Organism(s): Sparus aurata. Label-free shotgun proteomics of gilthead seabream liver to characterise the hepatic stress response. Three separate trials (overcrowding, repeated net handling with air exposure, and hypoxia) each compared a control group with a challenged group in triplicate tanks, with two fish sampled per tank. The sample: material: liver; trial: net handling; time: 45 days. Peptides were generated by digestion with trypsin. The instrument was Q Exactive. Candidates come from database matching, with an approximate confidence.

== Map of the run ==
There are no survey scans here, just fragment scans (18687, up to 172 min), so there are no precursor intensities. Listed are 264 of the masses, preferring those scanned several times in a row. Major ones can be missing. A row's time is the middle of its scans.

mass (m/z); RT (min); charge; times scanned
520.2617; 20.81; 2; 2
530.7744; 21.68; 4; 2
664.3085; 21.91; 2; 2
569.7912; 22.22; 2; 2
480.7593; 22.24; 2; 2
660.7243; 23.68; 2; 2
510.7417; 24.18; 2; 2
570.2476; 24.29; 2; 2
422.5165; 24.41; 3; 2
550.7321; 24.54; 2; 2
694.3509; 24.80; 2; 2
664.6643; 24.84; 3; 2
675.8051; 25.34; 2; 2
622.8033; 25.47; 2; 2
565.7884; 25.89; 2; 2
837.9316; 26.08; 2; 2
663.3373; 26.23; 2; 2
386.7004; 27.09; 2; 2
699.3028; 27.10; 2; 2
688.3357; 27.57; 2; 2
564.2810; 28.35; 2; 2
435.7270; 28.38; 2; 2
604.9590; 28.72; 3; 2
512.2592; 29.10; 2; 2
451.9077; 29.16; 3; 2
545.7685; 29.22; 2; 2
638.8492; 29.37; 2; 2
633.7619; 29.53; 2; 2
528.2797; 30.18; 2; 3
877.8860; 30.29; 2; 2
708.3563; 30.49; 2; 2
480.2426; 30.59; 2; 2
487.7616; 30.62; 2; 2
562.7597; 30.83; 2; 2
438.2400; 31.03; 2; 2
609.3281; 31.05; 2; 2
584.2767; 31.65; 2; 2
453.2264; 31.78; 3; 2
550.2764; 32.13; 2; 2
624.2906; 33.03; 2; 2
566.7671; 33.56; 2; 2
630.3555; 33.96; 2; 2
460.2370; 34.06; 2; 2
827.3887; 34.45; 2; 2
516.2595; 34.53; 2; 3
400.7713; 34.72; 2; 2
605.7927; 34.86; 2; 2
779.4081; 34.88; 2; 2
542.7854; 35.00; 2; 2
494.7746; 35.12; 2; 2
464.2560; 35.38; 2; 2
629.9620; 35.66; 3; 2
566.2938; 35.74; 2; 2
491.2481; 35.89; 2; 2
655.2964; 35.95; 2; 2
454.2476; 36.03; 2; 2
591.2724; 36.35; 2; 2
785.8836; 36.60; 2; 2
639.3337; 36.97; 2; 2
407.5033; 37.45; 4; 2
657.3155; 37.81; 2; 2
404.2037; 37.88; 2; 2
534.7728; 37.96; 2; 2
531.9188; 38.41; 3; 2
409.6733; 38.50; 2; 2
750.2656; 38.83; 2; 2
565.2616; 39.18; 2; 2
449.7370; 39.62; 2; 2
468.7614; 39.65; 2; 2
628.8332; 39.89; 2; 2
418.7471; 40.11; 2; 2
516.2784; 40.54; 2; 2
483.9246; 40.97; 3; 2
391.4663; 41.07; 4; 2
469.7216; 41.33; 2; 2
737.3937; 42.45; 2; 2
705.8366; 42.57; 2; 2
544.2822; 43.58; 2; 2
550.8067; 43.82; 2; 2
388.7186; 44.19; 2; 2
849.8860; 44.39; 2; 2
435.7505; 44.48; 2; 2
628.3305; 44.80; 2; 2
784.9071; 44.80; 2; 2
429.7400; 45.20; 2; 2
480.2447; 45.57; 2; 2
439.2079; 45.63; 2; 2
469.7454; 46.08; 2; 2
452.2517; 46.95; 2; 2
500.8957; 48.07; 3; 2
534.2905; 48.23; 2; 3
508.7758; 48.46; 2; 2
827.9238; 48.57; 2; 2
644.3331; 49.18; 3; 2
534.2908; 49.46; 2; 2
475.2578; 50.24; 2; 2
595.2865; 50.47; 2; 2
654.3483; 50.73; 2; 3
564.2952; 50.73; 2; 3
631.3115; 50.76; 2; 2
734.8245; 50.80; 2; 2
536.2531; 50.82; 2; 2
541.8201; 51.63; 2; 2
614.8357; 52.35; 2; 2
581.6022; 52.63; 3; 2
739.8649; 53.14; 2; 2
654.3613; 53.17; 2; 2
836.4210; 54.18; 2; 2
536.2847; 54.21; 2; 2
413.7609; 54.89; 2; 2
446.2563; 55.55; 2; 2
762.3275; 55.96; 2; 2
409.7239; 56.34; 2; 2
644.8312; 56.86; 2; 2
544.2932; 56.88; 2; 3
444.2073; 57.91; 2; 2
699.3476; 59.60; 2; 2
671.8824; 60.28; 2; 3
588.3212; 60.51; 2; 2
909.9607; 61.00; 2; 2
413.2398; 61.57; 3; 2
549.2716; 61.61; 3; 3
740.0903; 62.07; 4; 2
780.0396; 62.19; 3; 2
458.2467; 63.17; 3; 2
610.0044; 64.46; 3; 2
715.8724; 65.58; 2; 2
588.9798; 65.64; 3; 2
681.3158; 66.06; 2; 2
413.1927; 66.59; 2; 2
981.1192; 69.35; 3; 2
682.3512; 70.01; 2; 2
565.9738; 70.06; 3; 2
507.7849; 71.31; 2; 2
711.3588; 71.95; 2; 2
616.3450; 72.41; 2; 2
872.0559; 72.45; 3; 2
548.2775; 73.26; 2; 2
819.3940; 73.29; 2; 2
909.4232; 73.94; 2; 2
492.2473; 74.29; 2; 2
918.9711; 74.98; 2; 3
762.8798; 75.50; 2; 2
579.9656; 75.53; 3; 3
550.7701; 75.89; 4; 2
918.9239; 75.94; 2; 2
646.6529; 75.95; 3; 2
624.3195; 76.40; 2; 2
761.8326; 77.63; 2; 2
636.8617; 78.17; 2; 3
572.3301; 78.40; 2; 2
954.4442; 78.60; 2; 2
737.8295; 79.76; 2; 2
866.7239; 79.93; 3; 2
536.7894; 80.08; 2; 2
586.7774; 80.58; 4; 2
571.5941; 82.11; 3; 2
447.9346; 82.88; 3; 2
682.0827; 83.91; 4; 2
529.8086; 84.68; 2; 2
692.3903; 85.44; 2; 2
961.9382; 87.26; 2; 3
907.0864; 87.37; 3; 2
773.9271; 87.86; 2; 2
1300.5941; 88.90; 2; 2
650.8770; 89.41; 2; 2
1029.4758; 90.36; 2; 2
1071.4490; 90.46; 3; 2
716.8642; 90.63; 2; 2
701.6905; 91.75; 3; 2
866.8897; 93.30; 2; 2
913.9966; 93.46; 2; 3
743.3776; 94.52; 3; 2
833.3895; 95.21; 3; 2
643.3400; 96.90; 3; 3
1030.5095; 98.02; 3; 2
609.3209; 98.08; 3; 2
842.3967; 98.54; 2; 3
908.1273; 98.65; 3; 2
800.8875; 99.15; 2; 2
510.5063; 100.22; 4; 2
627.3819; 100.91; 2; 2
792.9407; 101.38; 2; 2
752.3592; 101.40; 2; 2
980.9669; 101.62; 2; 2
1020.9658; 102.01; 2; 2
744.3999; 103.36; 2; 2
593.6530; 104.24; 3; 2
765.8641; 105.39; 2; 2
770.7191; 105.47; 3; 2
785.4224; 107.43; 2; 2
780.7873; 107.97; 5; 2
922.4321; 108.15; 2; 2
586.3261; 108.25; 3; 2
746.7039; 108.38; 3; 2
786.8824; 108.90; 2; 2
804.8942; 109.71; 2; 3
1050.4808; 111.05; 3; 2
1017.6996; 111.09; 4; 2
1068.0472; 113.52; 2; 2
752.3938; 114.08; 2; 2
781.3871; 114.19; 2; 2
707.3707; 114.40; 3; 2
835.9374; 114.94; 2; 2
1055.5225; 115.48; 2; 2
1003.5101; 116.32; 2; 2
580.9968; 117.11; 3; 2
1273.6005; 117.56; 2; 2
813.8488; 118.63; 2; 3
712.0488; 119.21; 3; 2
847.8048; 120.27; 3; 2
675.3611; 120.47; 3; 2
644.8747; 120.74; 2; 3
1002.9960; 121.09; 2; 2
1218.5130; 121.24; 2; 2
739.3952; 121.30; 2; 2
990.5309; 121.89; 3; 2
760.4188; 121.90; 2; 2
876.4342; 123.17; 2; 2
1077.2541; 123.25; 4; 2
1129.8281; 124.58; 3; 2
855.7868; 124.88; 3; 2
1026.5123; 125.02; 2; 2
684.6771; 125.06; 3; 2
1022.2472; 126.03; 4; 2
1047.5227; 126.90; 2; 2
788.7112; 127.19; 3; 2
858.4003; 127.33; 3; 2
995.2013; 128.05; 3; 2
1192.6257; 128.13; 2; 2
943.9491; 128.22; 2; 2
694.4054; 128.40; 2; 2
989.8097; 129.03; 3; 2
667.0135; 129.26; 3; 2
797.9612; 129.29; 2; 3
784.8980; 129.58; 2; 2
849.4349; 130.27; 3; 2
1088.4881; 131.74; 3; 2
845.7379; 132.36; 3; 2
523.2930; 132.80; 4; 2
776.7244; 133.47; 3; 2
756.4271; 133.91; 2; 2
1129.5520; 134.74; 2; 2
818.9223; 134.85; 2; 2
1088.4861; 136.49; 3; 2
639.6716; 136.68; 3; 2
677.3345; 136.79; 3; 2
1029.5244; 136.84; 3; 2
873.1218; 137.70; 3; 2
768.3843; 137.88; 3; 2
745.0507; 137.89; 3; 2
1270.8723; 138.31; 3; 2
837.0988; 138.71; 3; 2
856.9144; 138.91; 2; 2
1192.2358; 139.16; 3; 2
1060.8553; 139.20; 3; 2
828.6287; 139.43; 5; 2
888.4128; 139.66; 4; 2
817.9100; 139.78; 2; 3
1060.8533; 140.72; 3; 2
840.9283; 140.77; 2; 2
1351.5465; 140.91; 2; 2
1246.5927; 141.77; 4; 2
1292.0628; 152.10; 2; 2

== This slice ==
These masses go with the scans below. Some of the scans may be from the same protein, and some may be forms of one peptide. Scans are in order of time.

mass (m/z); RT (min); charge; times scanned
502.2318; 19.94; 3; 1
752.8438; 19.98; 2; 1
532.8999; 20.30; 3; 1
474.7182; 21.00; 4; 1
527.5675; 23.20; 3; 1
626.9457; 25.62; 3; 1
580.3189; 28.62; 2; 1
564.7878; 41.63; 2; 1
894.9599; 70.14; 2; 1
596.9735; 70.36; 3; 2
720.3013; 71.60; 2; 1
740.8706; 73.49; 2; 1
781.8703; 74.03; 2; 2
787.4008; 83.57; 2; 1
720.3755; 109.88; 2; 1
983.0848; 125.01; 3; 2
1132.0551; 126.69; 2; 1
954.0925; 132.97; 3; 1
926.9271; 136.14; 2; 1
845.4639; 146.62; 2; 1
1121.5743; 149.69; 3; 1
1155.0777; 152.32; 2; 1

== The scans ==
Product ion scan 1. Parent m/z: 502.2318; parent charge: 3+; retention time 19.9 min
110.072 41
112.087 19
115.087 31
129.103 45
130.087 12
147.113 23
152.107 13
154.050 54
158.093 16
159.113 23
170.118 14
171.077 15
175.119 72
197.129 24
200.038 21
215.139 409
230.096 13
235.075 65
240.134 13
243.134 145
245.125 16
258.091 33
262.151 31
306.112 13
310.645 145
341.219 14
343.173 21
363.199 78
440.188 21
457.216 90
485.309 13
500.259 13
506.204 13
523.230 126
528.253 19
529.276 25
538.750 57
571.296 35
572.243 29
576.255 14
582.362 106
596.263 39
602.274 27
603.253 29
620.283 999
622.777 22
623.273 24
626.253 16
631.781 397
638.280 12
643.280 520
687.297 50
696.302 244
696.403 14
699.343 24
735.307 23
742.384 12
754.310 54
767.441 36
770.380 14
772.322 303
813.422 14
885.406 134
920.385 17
ID: LEADRNADPC[+57.0215]TSR [almost certain, 99%]
Identified fragments: 175.119 -> y1; 262.151 -> y2; 363.199 -> y3; 523.230 -> y4; 620.283 -> y5; 310.645 -> y5²⁺; 735.307 -> y6; 920.385 -> y8; 538.750 -> y9²⁺; 596.263 -> y10²⁺; 631.781 -> y11²⁺; 696.302 -> y12²⁺; 243.134 -> b2; 699.343 -> b6; 770.380 -> b7; 885.406 -> b8; 158.093 -> y1-NH3; 245.125 -> y2-NH3; 506.204 -> y4-NH3; 602.274 -> y5-H2O; 603.253 -> y5-NH3; 622.777 -> y11-H2O²⁺; 623.273 -> y11-NH3²⁺; 687.297 -> y12-H2O²⁺; 215.139 -> a2; 742.384 -> a7; 230.096 -> internal-PC[+57.0215]-CO; 258.091 -> internal-PC[+57.0215]; 343.173 -> internal-ADR; 457.216 -> internal-ADRN; 112.087 -> imm R-NH3

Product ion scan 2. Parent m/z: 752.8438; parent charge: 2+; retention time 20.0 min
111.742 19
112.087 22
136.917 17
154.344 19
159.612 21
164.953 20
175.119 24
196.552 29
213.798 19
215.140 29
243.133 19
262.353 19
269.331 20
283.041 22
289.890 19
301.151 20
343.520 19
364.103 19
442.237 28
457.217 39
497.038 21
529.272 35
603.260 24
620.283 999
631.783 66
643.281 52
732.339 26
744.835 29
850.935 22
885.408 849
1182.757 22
Same neutral mass as scan 1, at another charge and at about the same time. Shared peaks include that scan's b2, b8, y1, y5 and y11²⁺.
ID: LEADRNADPC[+57.0215]TSR [highly likely, 90%]
Identified fragments: 175.119 -> y1; 620.283 -> y5; 631.783 -> y11²⁺; 243.133 -> b2; 885.408 -> b8; 603.260 -> y5-NH3; 215.140 -> a2; 457.217 -> internal-ADRN; 112.087 -> imm R-NH3

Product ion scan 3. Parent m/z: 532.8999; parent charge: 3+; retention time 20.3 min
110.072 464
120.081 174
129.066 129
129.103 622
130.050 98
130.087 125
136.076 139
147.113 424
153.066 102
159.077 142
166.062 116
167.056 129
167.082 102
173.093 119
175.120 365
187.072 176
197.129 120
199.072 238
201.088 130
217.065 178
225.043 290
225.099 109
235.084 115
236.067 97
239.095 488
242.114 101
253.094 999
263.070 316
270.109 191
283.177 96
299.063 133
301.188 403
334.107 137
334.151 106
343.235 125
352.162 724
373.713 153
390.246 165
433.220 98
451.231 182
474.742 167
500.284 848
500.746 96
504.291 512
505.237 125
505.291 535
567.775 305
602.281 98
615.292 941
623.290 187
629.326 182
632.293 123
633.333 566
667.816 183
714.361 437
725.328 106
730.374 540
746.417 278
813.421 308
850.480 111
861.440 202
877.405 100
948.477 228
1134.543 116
ID: M[+15.9949]DAEGESDLENSRK [almost certain, 99%]
Identified fragments: 147.113 -> y1; 390.246 -> y3; 504.291 -> y4; 633.333 -> y5; 746.417 -> y6; 373.713 -> y6²⁺; 861.440 -> y7; 948.477 -> y8; 474.742 -> y8²⁺; 1134.543 -> y10; 567.775 -> y10²⁺; 632.293 -> y11²⁺; 667.816 -> y12²⁺; 725.328 -> y13²⁺; 263.070 -> b2; 334.107 -> b3; 129.103 -> y1-H2O; 130.087 -> y1-NH3; 623.290 -> y11-H2O²⁺; 199.072 -> b2-CH4SO; 270.109 -> b3-CH4SO

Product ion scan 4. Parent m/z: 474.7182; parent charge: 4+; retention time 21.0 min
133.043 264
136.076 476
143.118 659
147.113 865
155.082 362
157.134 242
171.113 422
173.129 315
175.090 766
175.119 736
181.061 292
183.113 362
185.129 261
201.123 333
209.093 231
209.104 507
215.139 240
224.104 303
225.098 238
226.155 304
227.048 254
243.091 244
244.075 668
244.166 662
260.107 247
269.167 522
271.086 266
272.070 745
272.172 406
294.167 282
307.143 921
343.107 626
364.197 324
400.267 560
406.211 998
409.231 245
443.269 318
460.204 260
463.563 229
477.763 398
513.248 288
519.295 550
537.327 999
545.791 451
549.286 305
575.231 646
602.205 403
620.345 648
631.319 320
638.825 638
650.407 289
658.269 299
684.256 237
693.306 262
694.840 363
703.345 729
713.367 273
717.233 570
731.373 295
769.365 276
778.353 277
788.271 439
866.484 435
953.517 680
ID: QC[+57.0215]AMEDAHSSELHRPK [almost certain, 99%]
Identified fragments: 147.113 -> y1; 244.166 -> y2; 400.267 -> y3; 537.327 -> y4; 269.167 -> y4²⁺; 650.407 -> y5; 866.484 -> y7; 953.517 -> y8; 545.791 -> y9²⁺; 364.197 -> y9³⁺; 638.825 -> y11²⁺; 703.345 -> y12²⁺; 226.155 -> y2-H2O; 271.086 -> b2-H2O; 272.070 -> b2-NH3; 343.107 -> b3-NH3; 602.205 -> b5-H2O; 717.233 -> b6-H2O; 788.271 -> b7-H2O; 133.043 -> imm C(cam)

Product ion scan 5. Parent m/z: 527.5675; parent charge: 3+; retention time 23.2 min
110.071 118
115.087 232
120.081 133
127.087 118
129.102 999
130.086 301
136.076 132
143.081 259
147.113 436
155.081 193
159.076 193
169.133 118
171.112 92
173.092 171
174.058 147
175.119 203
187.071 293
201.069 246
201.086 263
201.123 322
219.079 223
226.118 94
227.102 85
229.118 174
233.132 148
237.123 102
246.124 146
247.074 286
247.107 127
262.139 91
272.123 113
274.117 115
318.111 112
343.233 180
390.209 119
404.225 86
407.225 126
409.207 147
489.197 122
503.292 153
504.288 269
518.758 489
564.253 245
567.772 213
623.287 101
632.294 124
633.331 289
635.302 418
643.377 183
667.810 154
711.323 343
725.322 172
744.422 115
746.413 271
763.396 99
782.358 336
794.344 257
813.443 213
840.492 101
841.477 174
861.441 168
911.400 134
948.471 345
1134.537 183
Compared with scan 3, the neutral mass is about 16.00 Da lighter. Shared peaks include scan 3's y6, y7, y8, y10, y10²⁺, y11²⁺, y12²⁺ and y13²⁺. Shifted by that mass: scan 3's b2 to 247.074, b3 to 318.111.
ID: MDAEGESDLENSRK [almost certain, 99%]
Identified fragments: 147.113 -> y1; 504.288 -> y4; 633.331 -> y5; 746.413 -> y6; 861.441 -> y7; 948.471 -> y8; 1134.537 -> y10; 567.772 -> y10²⁺; 632.294 -> y11²⁺; 667.810 -> y12²⁺; 725.322 -> y13²⁺; 247.074 -> b2; 318.111 -> b3; 129.102 -> y1-H2O; 130.086 -> y1-NH3; 623.287 -> y11-H2O²⁺; 219.079 -> a2

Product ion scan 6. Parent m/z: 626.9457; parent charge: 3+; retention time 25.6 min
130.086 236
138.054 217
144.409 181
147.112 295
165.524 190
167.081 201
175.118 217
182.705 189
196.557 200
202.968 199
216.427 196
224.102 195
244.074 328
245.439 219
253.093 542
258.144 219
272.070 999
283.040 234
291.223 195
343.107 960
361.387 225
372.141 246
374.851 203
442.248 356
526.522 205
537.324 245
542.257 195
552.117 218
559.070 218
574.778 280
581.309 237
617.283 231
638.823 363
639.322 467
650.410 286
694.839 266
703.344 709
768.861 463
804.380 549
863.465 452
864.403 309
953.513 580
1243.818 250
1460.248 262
Against scan 4, the neutral mass is about 17.03 Da lighter. The peaks in common include scan 4's y1, y4, y5, y8, y11²⁺ and y12²⁺.
ID: [-17.0265]-QC[+57.0215]AMEDAHSSELHRPK [almost certain, 99%]
Identified fragments: 147.112 -> y1; 537.324 -> y4; 650.410 -> y5; 953.513 -> y8; 581.309 -> y10²⁺; 638.823 -> y11²⁺; 703.344 -> y12²⁺; 768.861 -> y13²⁺; 804.380 -> y14²⁺; 272.070 -> b2; 343.107 -> b3; 130.086 -> y1-NH3; 244.074 -> a2; 639.322 -> y11²⁺ isotope

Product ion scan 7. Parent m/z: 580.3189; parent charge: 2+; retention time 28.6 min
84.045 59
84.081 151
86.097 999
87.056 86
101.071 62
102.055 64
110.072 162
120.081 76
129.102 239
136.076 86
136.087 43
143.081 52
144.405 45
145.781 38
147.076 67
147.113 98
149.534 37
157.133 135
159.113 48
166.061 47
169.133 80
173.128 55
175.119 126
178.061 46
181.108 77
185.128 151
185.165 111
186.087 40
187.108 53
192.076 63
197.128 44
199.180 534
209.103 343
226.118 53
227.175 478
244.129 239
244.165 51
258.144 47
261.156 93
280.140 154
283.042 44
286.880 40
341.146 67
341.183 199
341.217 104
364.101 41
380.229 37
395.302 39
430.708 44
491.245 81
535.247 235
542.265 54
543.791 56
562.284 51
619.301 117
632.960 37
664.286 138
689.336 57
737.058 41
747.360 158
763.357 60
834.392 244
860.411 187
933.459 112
ID: LLVSGAGASQEK [almost certain, 99%]
Identified fragments: 147.113 -> y1; 491.245 -> y4; 562.284 -> y5; 619.301 -> y6; 747.360 -> y8; 834.392 -> y9; 933.459 -> y10; 227.175 -> b2; 129.102 -> y1-H2O; 258.144 -> y2-H2O; 199.180 -> a2; 186.087 -> internal-GAG; 226.118 -> internal-VSG-H2O; 244.129 -> internal-VSG; 84.045 -> imm E-H2O; 84.081 -> imm K-NH3; 86.097 -> imm L/I; 101.071 -> imm Q; 102.055 -> imm E

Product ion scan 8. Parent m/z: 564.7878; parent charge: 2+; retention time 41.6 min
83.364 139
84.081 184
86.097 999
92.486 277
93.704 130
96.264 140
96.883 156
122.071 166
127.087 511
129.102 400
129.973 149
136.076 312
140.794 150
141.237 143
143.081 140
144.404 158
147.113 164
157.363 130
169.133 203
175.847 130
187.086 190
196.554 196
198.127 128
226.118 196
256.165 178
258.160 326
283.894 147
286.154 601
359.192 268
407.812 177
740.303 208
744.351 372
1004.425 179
ID: VWVPNSSPDK [highly likely, 90%]
Identified fragments: 147.113 -> y1; 359.192 -> y3; 744.351 -> y7; 286.154 -> b2; 129.102 -> y1-H2O; 258.160 -> a2; 84.081 -> imm K-NH3

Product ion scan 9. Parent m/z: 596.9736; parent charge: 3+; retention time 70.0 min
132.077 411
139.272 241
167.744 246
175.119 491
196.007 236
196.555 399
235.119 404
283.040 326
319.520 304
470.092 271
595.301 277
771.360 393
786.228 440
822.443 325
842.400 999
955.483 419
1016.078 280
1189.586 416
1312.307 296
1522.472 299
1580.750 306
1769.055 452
ID: NC[+57.0215]VILPHIASASYSTR [highly likely, 90%]
Identified fragments: 175.119 -> y1; 771.360 -> y7; 842.400 -> y8; 955.483 -> y9; 1189.586 -> y11; 595.301 -> y11²⁺

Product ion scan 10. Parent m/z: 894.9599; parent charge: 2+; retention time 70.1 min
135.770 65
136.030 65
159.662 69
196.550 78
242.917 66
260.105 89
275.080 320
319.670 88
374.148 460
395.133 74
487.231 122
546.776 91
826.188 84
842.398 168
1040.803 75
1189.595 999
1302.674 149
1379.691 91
ID: NC[+57.0215]VILPHIASASYSTR [highly likely, 90%]
Identified fragments: 842.398 -> y8; 546.776 -> y10²⁺; 1189.595 -> y11; 1302.674 -> y12; 275.080 -> b2; 374.148 -> b3; 487.231 -> b4; 260.105 -> internal-C[+57.0215]V

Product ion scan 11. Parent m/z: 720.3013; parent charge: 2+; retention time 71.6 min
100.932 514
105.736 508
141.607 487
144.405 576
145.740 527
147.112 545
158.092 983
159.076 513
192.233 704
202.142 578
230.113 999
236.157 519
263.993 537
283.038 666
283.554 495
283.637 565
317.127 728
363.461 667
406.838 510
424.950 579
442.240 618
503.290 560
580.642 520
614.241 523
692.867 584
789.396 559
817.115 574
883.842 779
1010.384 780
ID: NAMLDC[+57.0215]AGDVMDK [highly likely, 90%]
Identified fragments: 147.112 -> y1; 1010.384 -> y9; 317.127 -> b3; 158.092 -> a2

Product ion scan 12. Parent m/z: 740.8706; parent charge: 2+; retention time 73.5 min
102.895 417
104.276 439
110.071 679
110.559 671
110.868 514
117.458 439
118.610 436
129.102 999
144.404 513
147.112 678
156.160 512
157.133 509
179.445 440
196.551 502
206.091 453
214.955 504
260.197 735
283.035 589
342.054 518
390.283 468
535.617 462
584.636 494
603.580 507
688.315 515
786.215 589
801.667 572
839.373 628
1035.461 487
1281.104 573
ID: unassigned

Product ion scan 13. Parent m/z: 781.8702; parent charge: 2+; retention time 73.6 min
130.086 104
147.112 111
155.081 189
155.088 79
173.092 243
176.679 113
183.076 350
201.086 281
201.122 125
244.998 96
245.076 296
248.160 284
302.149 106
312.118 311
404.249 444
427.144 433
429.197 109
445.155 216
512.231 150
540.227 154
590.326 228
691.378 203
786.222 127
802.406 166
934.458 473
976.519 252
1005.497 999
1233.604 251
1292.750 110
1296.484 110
ID: EAEDIANETWGVTK [almost certain, 99%]
Identified fragments: 147.112 -> y1; 248.160 -> y2; 404.249 -> y4; 590.326 -> y5; 691.378 -> y6; 934.458 -> y8; 1005.497 -> y9; 1233.604 -> y11; 201.086 -> b2; 445.155 -> b4; 130.086 -> y1-NH3; 802.406 -> y7-H2O; 183.076 -> b2-H2O; 312.118 -> b3-H2O; 427.144 -> b4-H2O; 540.227 -> b5-H2O; 173.092 -> a2; 201.122 -> internal-VT; 245.076 -> internal-ED; 429.197 -> internal-AEDI

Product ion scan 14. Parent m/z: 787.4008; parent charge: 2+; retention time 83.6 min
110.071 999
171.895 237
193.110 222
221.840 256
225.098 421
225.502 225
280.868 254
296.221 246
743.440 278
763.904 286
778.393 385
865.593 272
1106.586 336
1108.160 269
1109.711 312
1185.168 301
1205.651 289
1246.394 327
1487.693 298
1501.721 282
ID: HSGSVTFDEIVGVAR [highly likely, 90%]
Identified fragments: 743.440 -> y7; 1106.586 -> y10; 1205.651 -> y11; 225.098 -> b2; 778.393 -> prec-H2O²⁺; 110.071 -> imm H

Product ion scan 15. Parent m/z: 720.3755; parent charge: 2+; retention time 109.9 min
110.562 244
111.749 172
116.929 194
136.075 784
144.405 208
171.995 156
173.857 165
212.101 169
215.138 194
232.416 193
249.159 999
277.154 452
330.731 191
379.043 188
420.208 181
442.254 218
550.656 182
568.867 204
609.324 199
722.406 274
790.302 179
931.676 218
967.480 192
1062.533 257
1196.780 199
ID: YITPNELADLYK [highly likely, 90%]
Identified fragments: 609.324 -> y5; 722.406 -> y6; 1062.533 -> y9; 277.154 -> b2; 249.159 -> a2; 212.101 -> internal-PN; 215.138 -> internal-IT; 136.075 -> imm Y

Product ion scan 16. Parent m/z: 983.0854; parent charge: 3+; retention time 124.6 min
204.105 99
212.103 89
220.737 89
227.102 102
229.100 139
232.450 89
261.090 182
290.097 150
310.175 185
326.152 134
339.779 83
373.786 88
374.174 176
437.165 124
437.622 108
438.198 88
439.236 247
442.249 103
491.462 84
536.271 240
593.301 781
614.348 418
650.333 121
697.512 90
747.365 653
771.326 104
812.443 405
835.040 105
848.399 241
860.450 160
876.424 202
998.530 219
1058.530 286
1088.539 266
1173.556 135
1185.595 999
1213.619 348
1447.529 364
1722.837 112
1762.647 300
ID: KPEDWDEDMDGEWEPPMIPNPEYK [highly likely, 90%]
Identified fragments: 310.175 -> y2; 536.271 -> y4; 747.365 -> y6; 860.450 -> y7; 1088.539 -> y9; 1185.595 -> y10; 593.301 -> y10²⁺; 771.326 -> b6; 1447.529 -> b12; 1762.647 -> b14; 227.102 -> b4-NH3²⁺; 212.103 -> internal-PN; 229.100 -> internal-PM; 326.152 -> internal-PPM; 438.198 -> internal-PNPE; 439.236 -> internal-PPMI; 650.333 -> internal-PPMIPN

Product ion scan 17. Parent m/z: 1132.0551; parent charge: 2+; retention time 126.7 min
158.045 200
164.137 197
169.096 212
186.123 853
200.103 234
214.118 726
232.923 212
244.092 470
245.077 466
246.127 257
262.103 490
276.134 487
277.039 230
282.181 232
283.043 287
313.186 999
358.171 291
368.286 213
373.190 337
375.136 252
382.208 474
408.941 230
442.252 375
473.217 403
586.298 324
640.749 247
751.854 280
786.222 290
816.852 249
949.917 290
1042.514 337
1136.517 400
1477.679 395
ID: NVVC[+57.0215]ILSGGNIGKDELANFQD [highly likely, 90%]
Identified fragments: 262.103 -> y2; 1136.517 -> y10; 1477.679 -> y14; 214.118 -> b2; 313.186 -> b3; 473.217 -> b4; 586.298 -> b5; 244.092 -> y2-H2O; 245.077 -> y2-NH3; 186.123 -> a2; 276.134 -> internal-FQ; 373.190 -> internal-VC[+57.0215]I

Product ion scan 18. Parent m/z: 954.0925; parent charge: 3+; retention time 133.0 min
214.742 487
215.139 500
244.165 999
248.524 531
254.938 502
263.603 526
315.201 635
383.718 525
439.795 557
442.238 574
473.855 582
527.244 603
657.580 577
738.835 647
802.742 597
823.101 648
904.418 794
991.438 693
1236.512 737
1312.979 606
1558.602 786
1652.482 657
ID: SNTEILFGPTEIYC[+57.0215]DESGSWSGDAPK [about even, 60%] or something unlisted [about even, 40%]
Identified fragments: 244.165 -> y2; 315.201 -> y3; 904.418 -> y9; 991.438 -> y10; 1558.602 -> y14; 527.244 -> b5-H2O

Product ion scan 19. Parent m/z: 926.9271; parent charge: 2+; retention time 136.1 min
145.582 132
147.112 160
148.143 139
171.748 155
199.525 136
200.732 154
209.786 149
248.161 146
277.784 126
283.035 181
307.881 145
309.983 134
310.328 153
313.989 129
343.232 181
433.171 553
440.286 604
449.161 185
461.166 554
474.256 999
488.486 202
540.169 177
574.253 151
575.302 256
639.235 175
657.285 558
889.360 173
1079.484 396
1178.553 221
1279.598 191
ID: [-17.0265]-QSDFLTVC[+57.0215]C[+57.0215]ALTPETK [almost certain, 99%]
Identified fragments: 147.112 -> y1; 248.161 -> y2; 474.256 -> y4; 575.302 -> y5; 1079.484 -> y9; 1178.553 -> y10; 1279.598 -> y11; 461.166 -> b4; 574.253 -> b5; 657.285 -> b6-H2O; 433.171 -> a4

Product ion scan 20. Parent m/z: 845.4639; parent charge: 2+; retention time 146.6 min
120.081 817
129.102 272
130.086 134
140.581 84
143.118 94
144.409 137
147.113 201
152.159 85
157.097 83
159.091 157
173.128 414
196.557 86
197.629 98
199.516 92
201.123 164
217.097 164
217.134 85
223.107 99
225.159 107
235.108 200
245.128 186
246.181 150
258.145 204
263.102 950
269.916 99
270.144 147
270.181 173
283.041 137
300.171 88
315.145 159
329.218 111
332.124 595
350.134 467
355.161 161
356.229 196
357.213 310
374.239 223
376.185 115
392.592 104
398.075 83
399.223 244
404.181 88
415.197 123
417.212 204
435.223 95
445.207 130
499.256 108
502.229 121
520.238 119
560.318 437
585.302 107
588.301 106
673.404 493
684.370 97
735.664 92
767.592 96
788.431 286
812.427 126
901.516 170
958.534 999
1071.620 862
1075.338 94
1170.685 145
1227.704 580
ID: FDSIGVLGLDLWQVK [almost certain, 99%]
Identified fragments: 147.113 -> y1; 246.181 -> y2; 374.239 -> y3; 560.318 -> y4; 673.404 -> y5; 788.431 -> y6; 901.516 -> y7; 958.534 -> y8; 1071.620 -> y9; 1170.685 -> y10; 1227.704 -> y11; 263.102 -> b2; 350.134 -> b3; 520.238 -> b5; 129.102 -> y1-H2O; 130.086 -> y1-NH3; 356.229 -> y3-H2O; 357.213 -> y3-NH3; 332.124 -> b3-H2O; 445.207 -> b4-H2O; 502.229 -> b5-H2O; 235.108 -> a2; 157.097 -> internal-GV; 173.128 -> internal-SI-CO; 201.123 -> internal-SI; 258.145 -> internal-SIG; 270.181 -> internal-IGV; 300.171 -> internal-LW; 315.145 -> internal-WQ; 399.223 -> internal-LGLD; 415.197 -> internal-DLW; 120.081 -> imm F; 159.091 -> imm W

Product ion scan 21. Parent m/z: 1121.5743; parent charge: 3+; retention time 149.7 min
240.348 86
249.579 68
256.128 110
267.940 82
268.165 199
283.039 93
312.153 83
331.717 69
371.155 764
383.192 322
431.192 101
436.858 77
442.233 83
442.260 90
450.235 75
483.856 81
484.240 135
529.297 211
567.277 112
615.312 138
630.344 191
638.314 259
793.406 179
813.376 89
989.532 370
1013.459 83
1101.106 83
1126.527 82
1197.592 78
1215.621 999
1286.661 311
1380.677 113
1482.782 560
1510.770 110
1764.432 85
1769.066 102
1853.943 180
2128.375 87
ID: EAPAVDPFDALASILPSADPVAPEPVYTGPEVK [highly likely, 90%]
Identified fragments: 529.297 -> y5; 630.344 -> y6; 793.406 -> y7; 989.532 -> y9; 1215.621 -> y11; 1286.661 -> y12; 1482.782 -> y14; 1013.459 -> b10; 1510.770 -> b15; 450.235 -> b5-H2O; 256.128 -> internal-PSA; 268.165 -> internal-PAV; 312.153 -> internal-VDP; 371.155 -> internal-PSAD; 383.192 -> internal-PAVD; 431.192 -> internal-PFDA; 567.277 -> internal-PSADPV; 615.312 -> internal-PFDALA

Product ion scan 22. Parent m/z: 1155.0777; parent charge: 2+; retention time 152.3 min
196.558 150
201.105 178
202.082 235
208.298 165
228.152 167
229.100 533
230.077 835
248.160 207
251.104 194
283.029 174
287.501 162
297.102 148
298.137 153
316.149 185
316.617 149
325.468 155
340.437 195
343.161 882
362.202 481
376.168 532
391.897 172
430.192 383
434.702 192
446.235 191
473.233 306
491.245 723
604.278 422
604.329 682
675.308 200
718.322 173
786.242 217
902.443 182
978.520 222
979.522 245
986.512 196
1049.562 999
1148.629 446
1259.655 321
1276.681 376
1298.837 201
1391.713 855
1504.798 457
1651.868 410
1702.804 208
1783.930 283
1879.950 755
ID: NDLSPMFLDQVANFIIENTK [almost certain, 99%]
Identified fragments: 248.160 -> y2; 362.202 -> y3; 491.245 -> y4; 604.329 -> y5; 978.520 -> y8; 1049.562 -> y9; 1148.629 -> y10; 1276.681 -> y11; 1391.713 -> y12; 1504.798 -> y13; 1651.868 -> y14; 1879.950 -> y16; 230.077 -> b2; 343.161 -> b3; 430.192 -> b4; 473.233 -> y4-H2O; 1259.655 -> y11-NH3; 202.082 -> a2; 201.105 -> internal-PM-CO; 229.100 -> internal-PM; 298.137 -> internal-DLS-H2O; 316.149 -> internal-DLS; 376.168 -> internal-PMF; 604.278 -> internal-PMFLD; 979.522 -> y8 isotope

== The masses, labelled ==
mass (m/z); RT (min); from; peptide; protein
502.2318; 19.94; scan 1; LEADRNADPC[+57.0215]TSR; Metalloendopeptidase (A0A671UHR6)
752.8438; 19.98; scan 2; LEADRNADPC[+57.0215]TSR; Metalloendopeptidase (A0A671UHR6)
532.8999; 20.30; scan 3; M[+15.9949]DAEGESDLENSRK; TLN1
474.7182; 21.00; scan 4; QC[+57.0215]AMEDAHSSELHRPK; UBA5
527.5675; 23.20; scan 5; MDAEGESDLENSRK; TLN1
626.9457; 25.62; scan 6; [-17.0265]-QC[+57.0215]AMEDAHSSELHRPK; UBA5
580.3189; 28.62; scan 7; LLVSGAGASQEK; TLN1
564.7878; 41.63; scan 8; VWVPNSSPDK; PLAA
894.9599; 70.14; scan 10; NC[+57.0215]VILPHIASASYSTR; grhprb
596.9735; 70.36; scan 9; NC[+57.0215]VILPHIASASYSTR; grhprb
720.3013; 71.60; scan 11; NAMLDC[+57.0215]AGDVMDK; TLN1
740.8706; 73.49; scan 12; unknown; -
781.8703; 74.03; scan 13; EAEDIANETWGVTK; calr3b
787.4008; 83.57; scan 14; HSGSVTFDEIVGVAR; RPL12
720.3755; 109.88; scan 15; YITPNELADLYK; eno1b
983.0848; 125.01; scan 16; KPEDWDEDMDGEWEPPMIPNPEYK; calr3b
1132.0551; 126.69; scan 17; NVVC[+57.0215]ILSGGNIGKDELANFQD; srr
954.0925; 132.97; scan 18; SNTEILFGPTEIYC[+57.0215]DESGSWSGDAPK (uncertain); Sushi domain-containing protein (A0A671VP38), if the peptide is right
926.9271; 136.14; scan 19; [-17.0265]-QSDFLTVC[+57.0215]C[+57.0215]ALTPETK; grhprb
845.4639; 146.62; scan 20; FDSIGVLGLDLWQVK; calr3b
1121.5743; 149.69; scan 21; EAPAVDPFDALASILPSADPVAPEPVYTGPEVK; cast
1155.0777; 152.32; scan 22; NDLSPMFLDQVANFIIENTK; PLAA

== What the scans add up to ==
- Scans 3, 5, 7 and 11: 3 peptides of Talin 1 (TLN1, A0A671YDV1). These scans cover residues 845-858, 1151-1163 and 2033-2044 of its 2544 residues.
- Scans 8 and 22: 2 peptides of Phospholipase A2-activating protein (PLAA, A0A671YXC1). These scans cover residues 44-53 and 436-455 of its 799 residues.
- Scans 9, 10 and 19: 2 peptides of Glyoxylate reductase/hydroxypyruvate reductase (grhprb, A0A671UIE2). These scans cover residues 246-261 and 325-340 of its 366 residues.
- Scans 13, 16 and 20: 3 peptides of Calreticulin (calr3b, A0A671YW03). These scans cover residues 248-271, 307-321 and 337-350 of its 446 residues.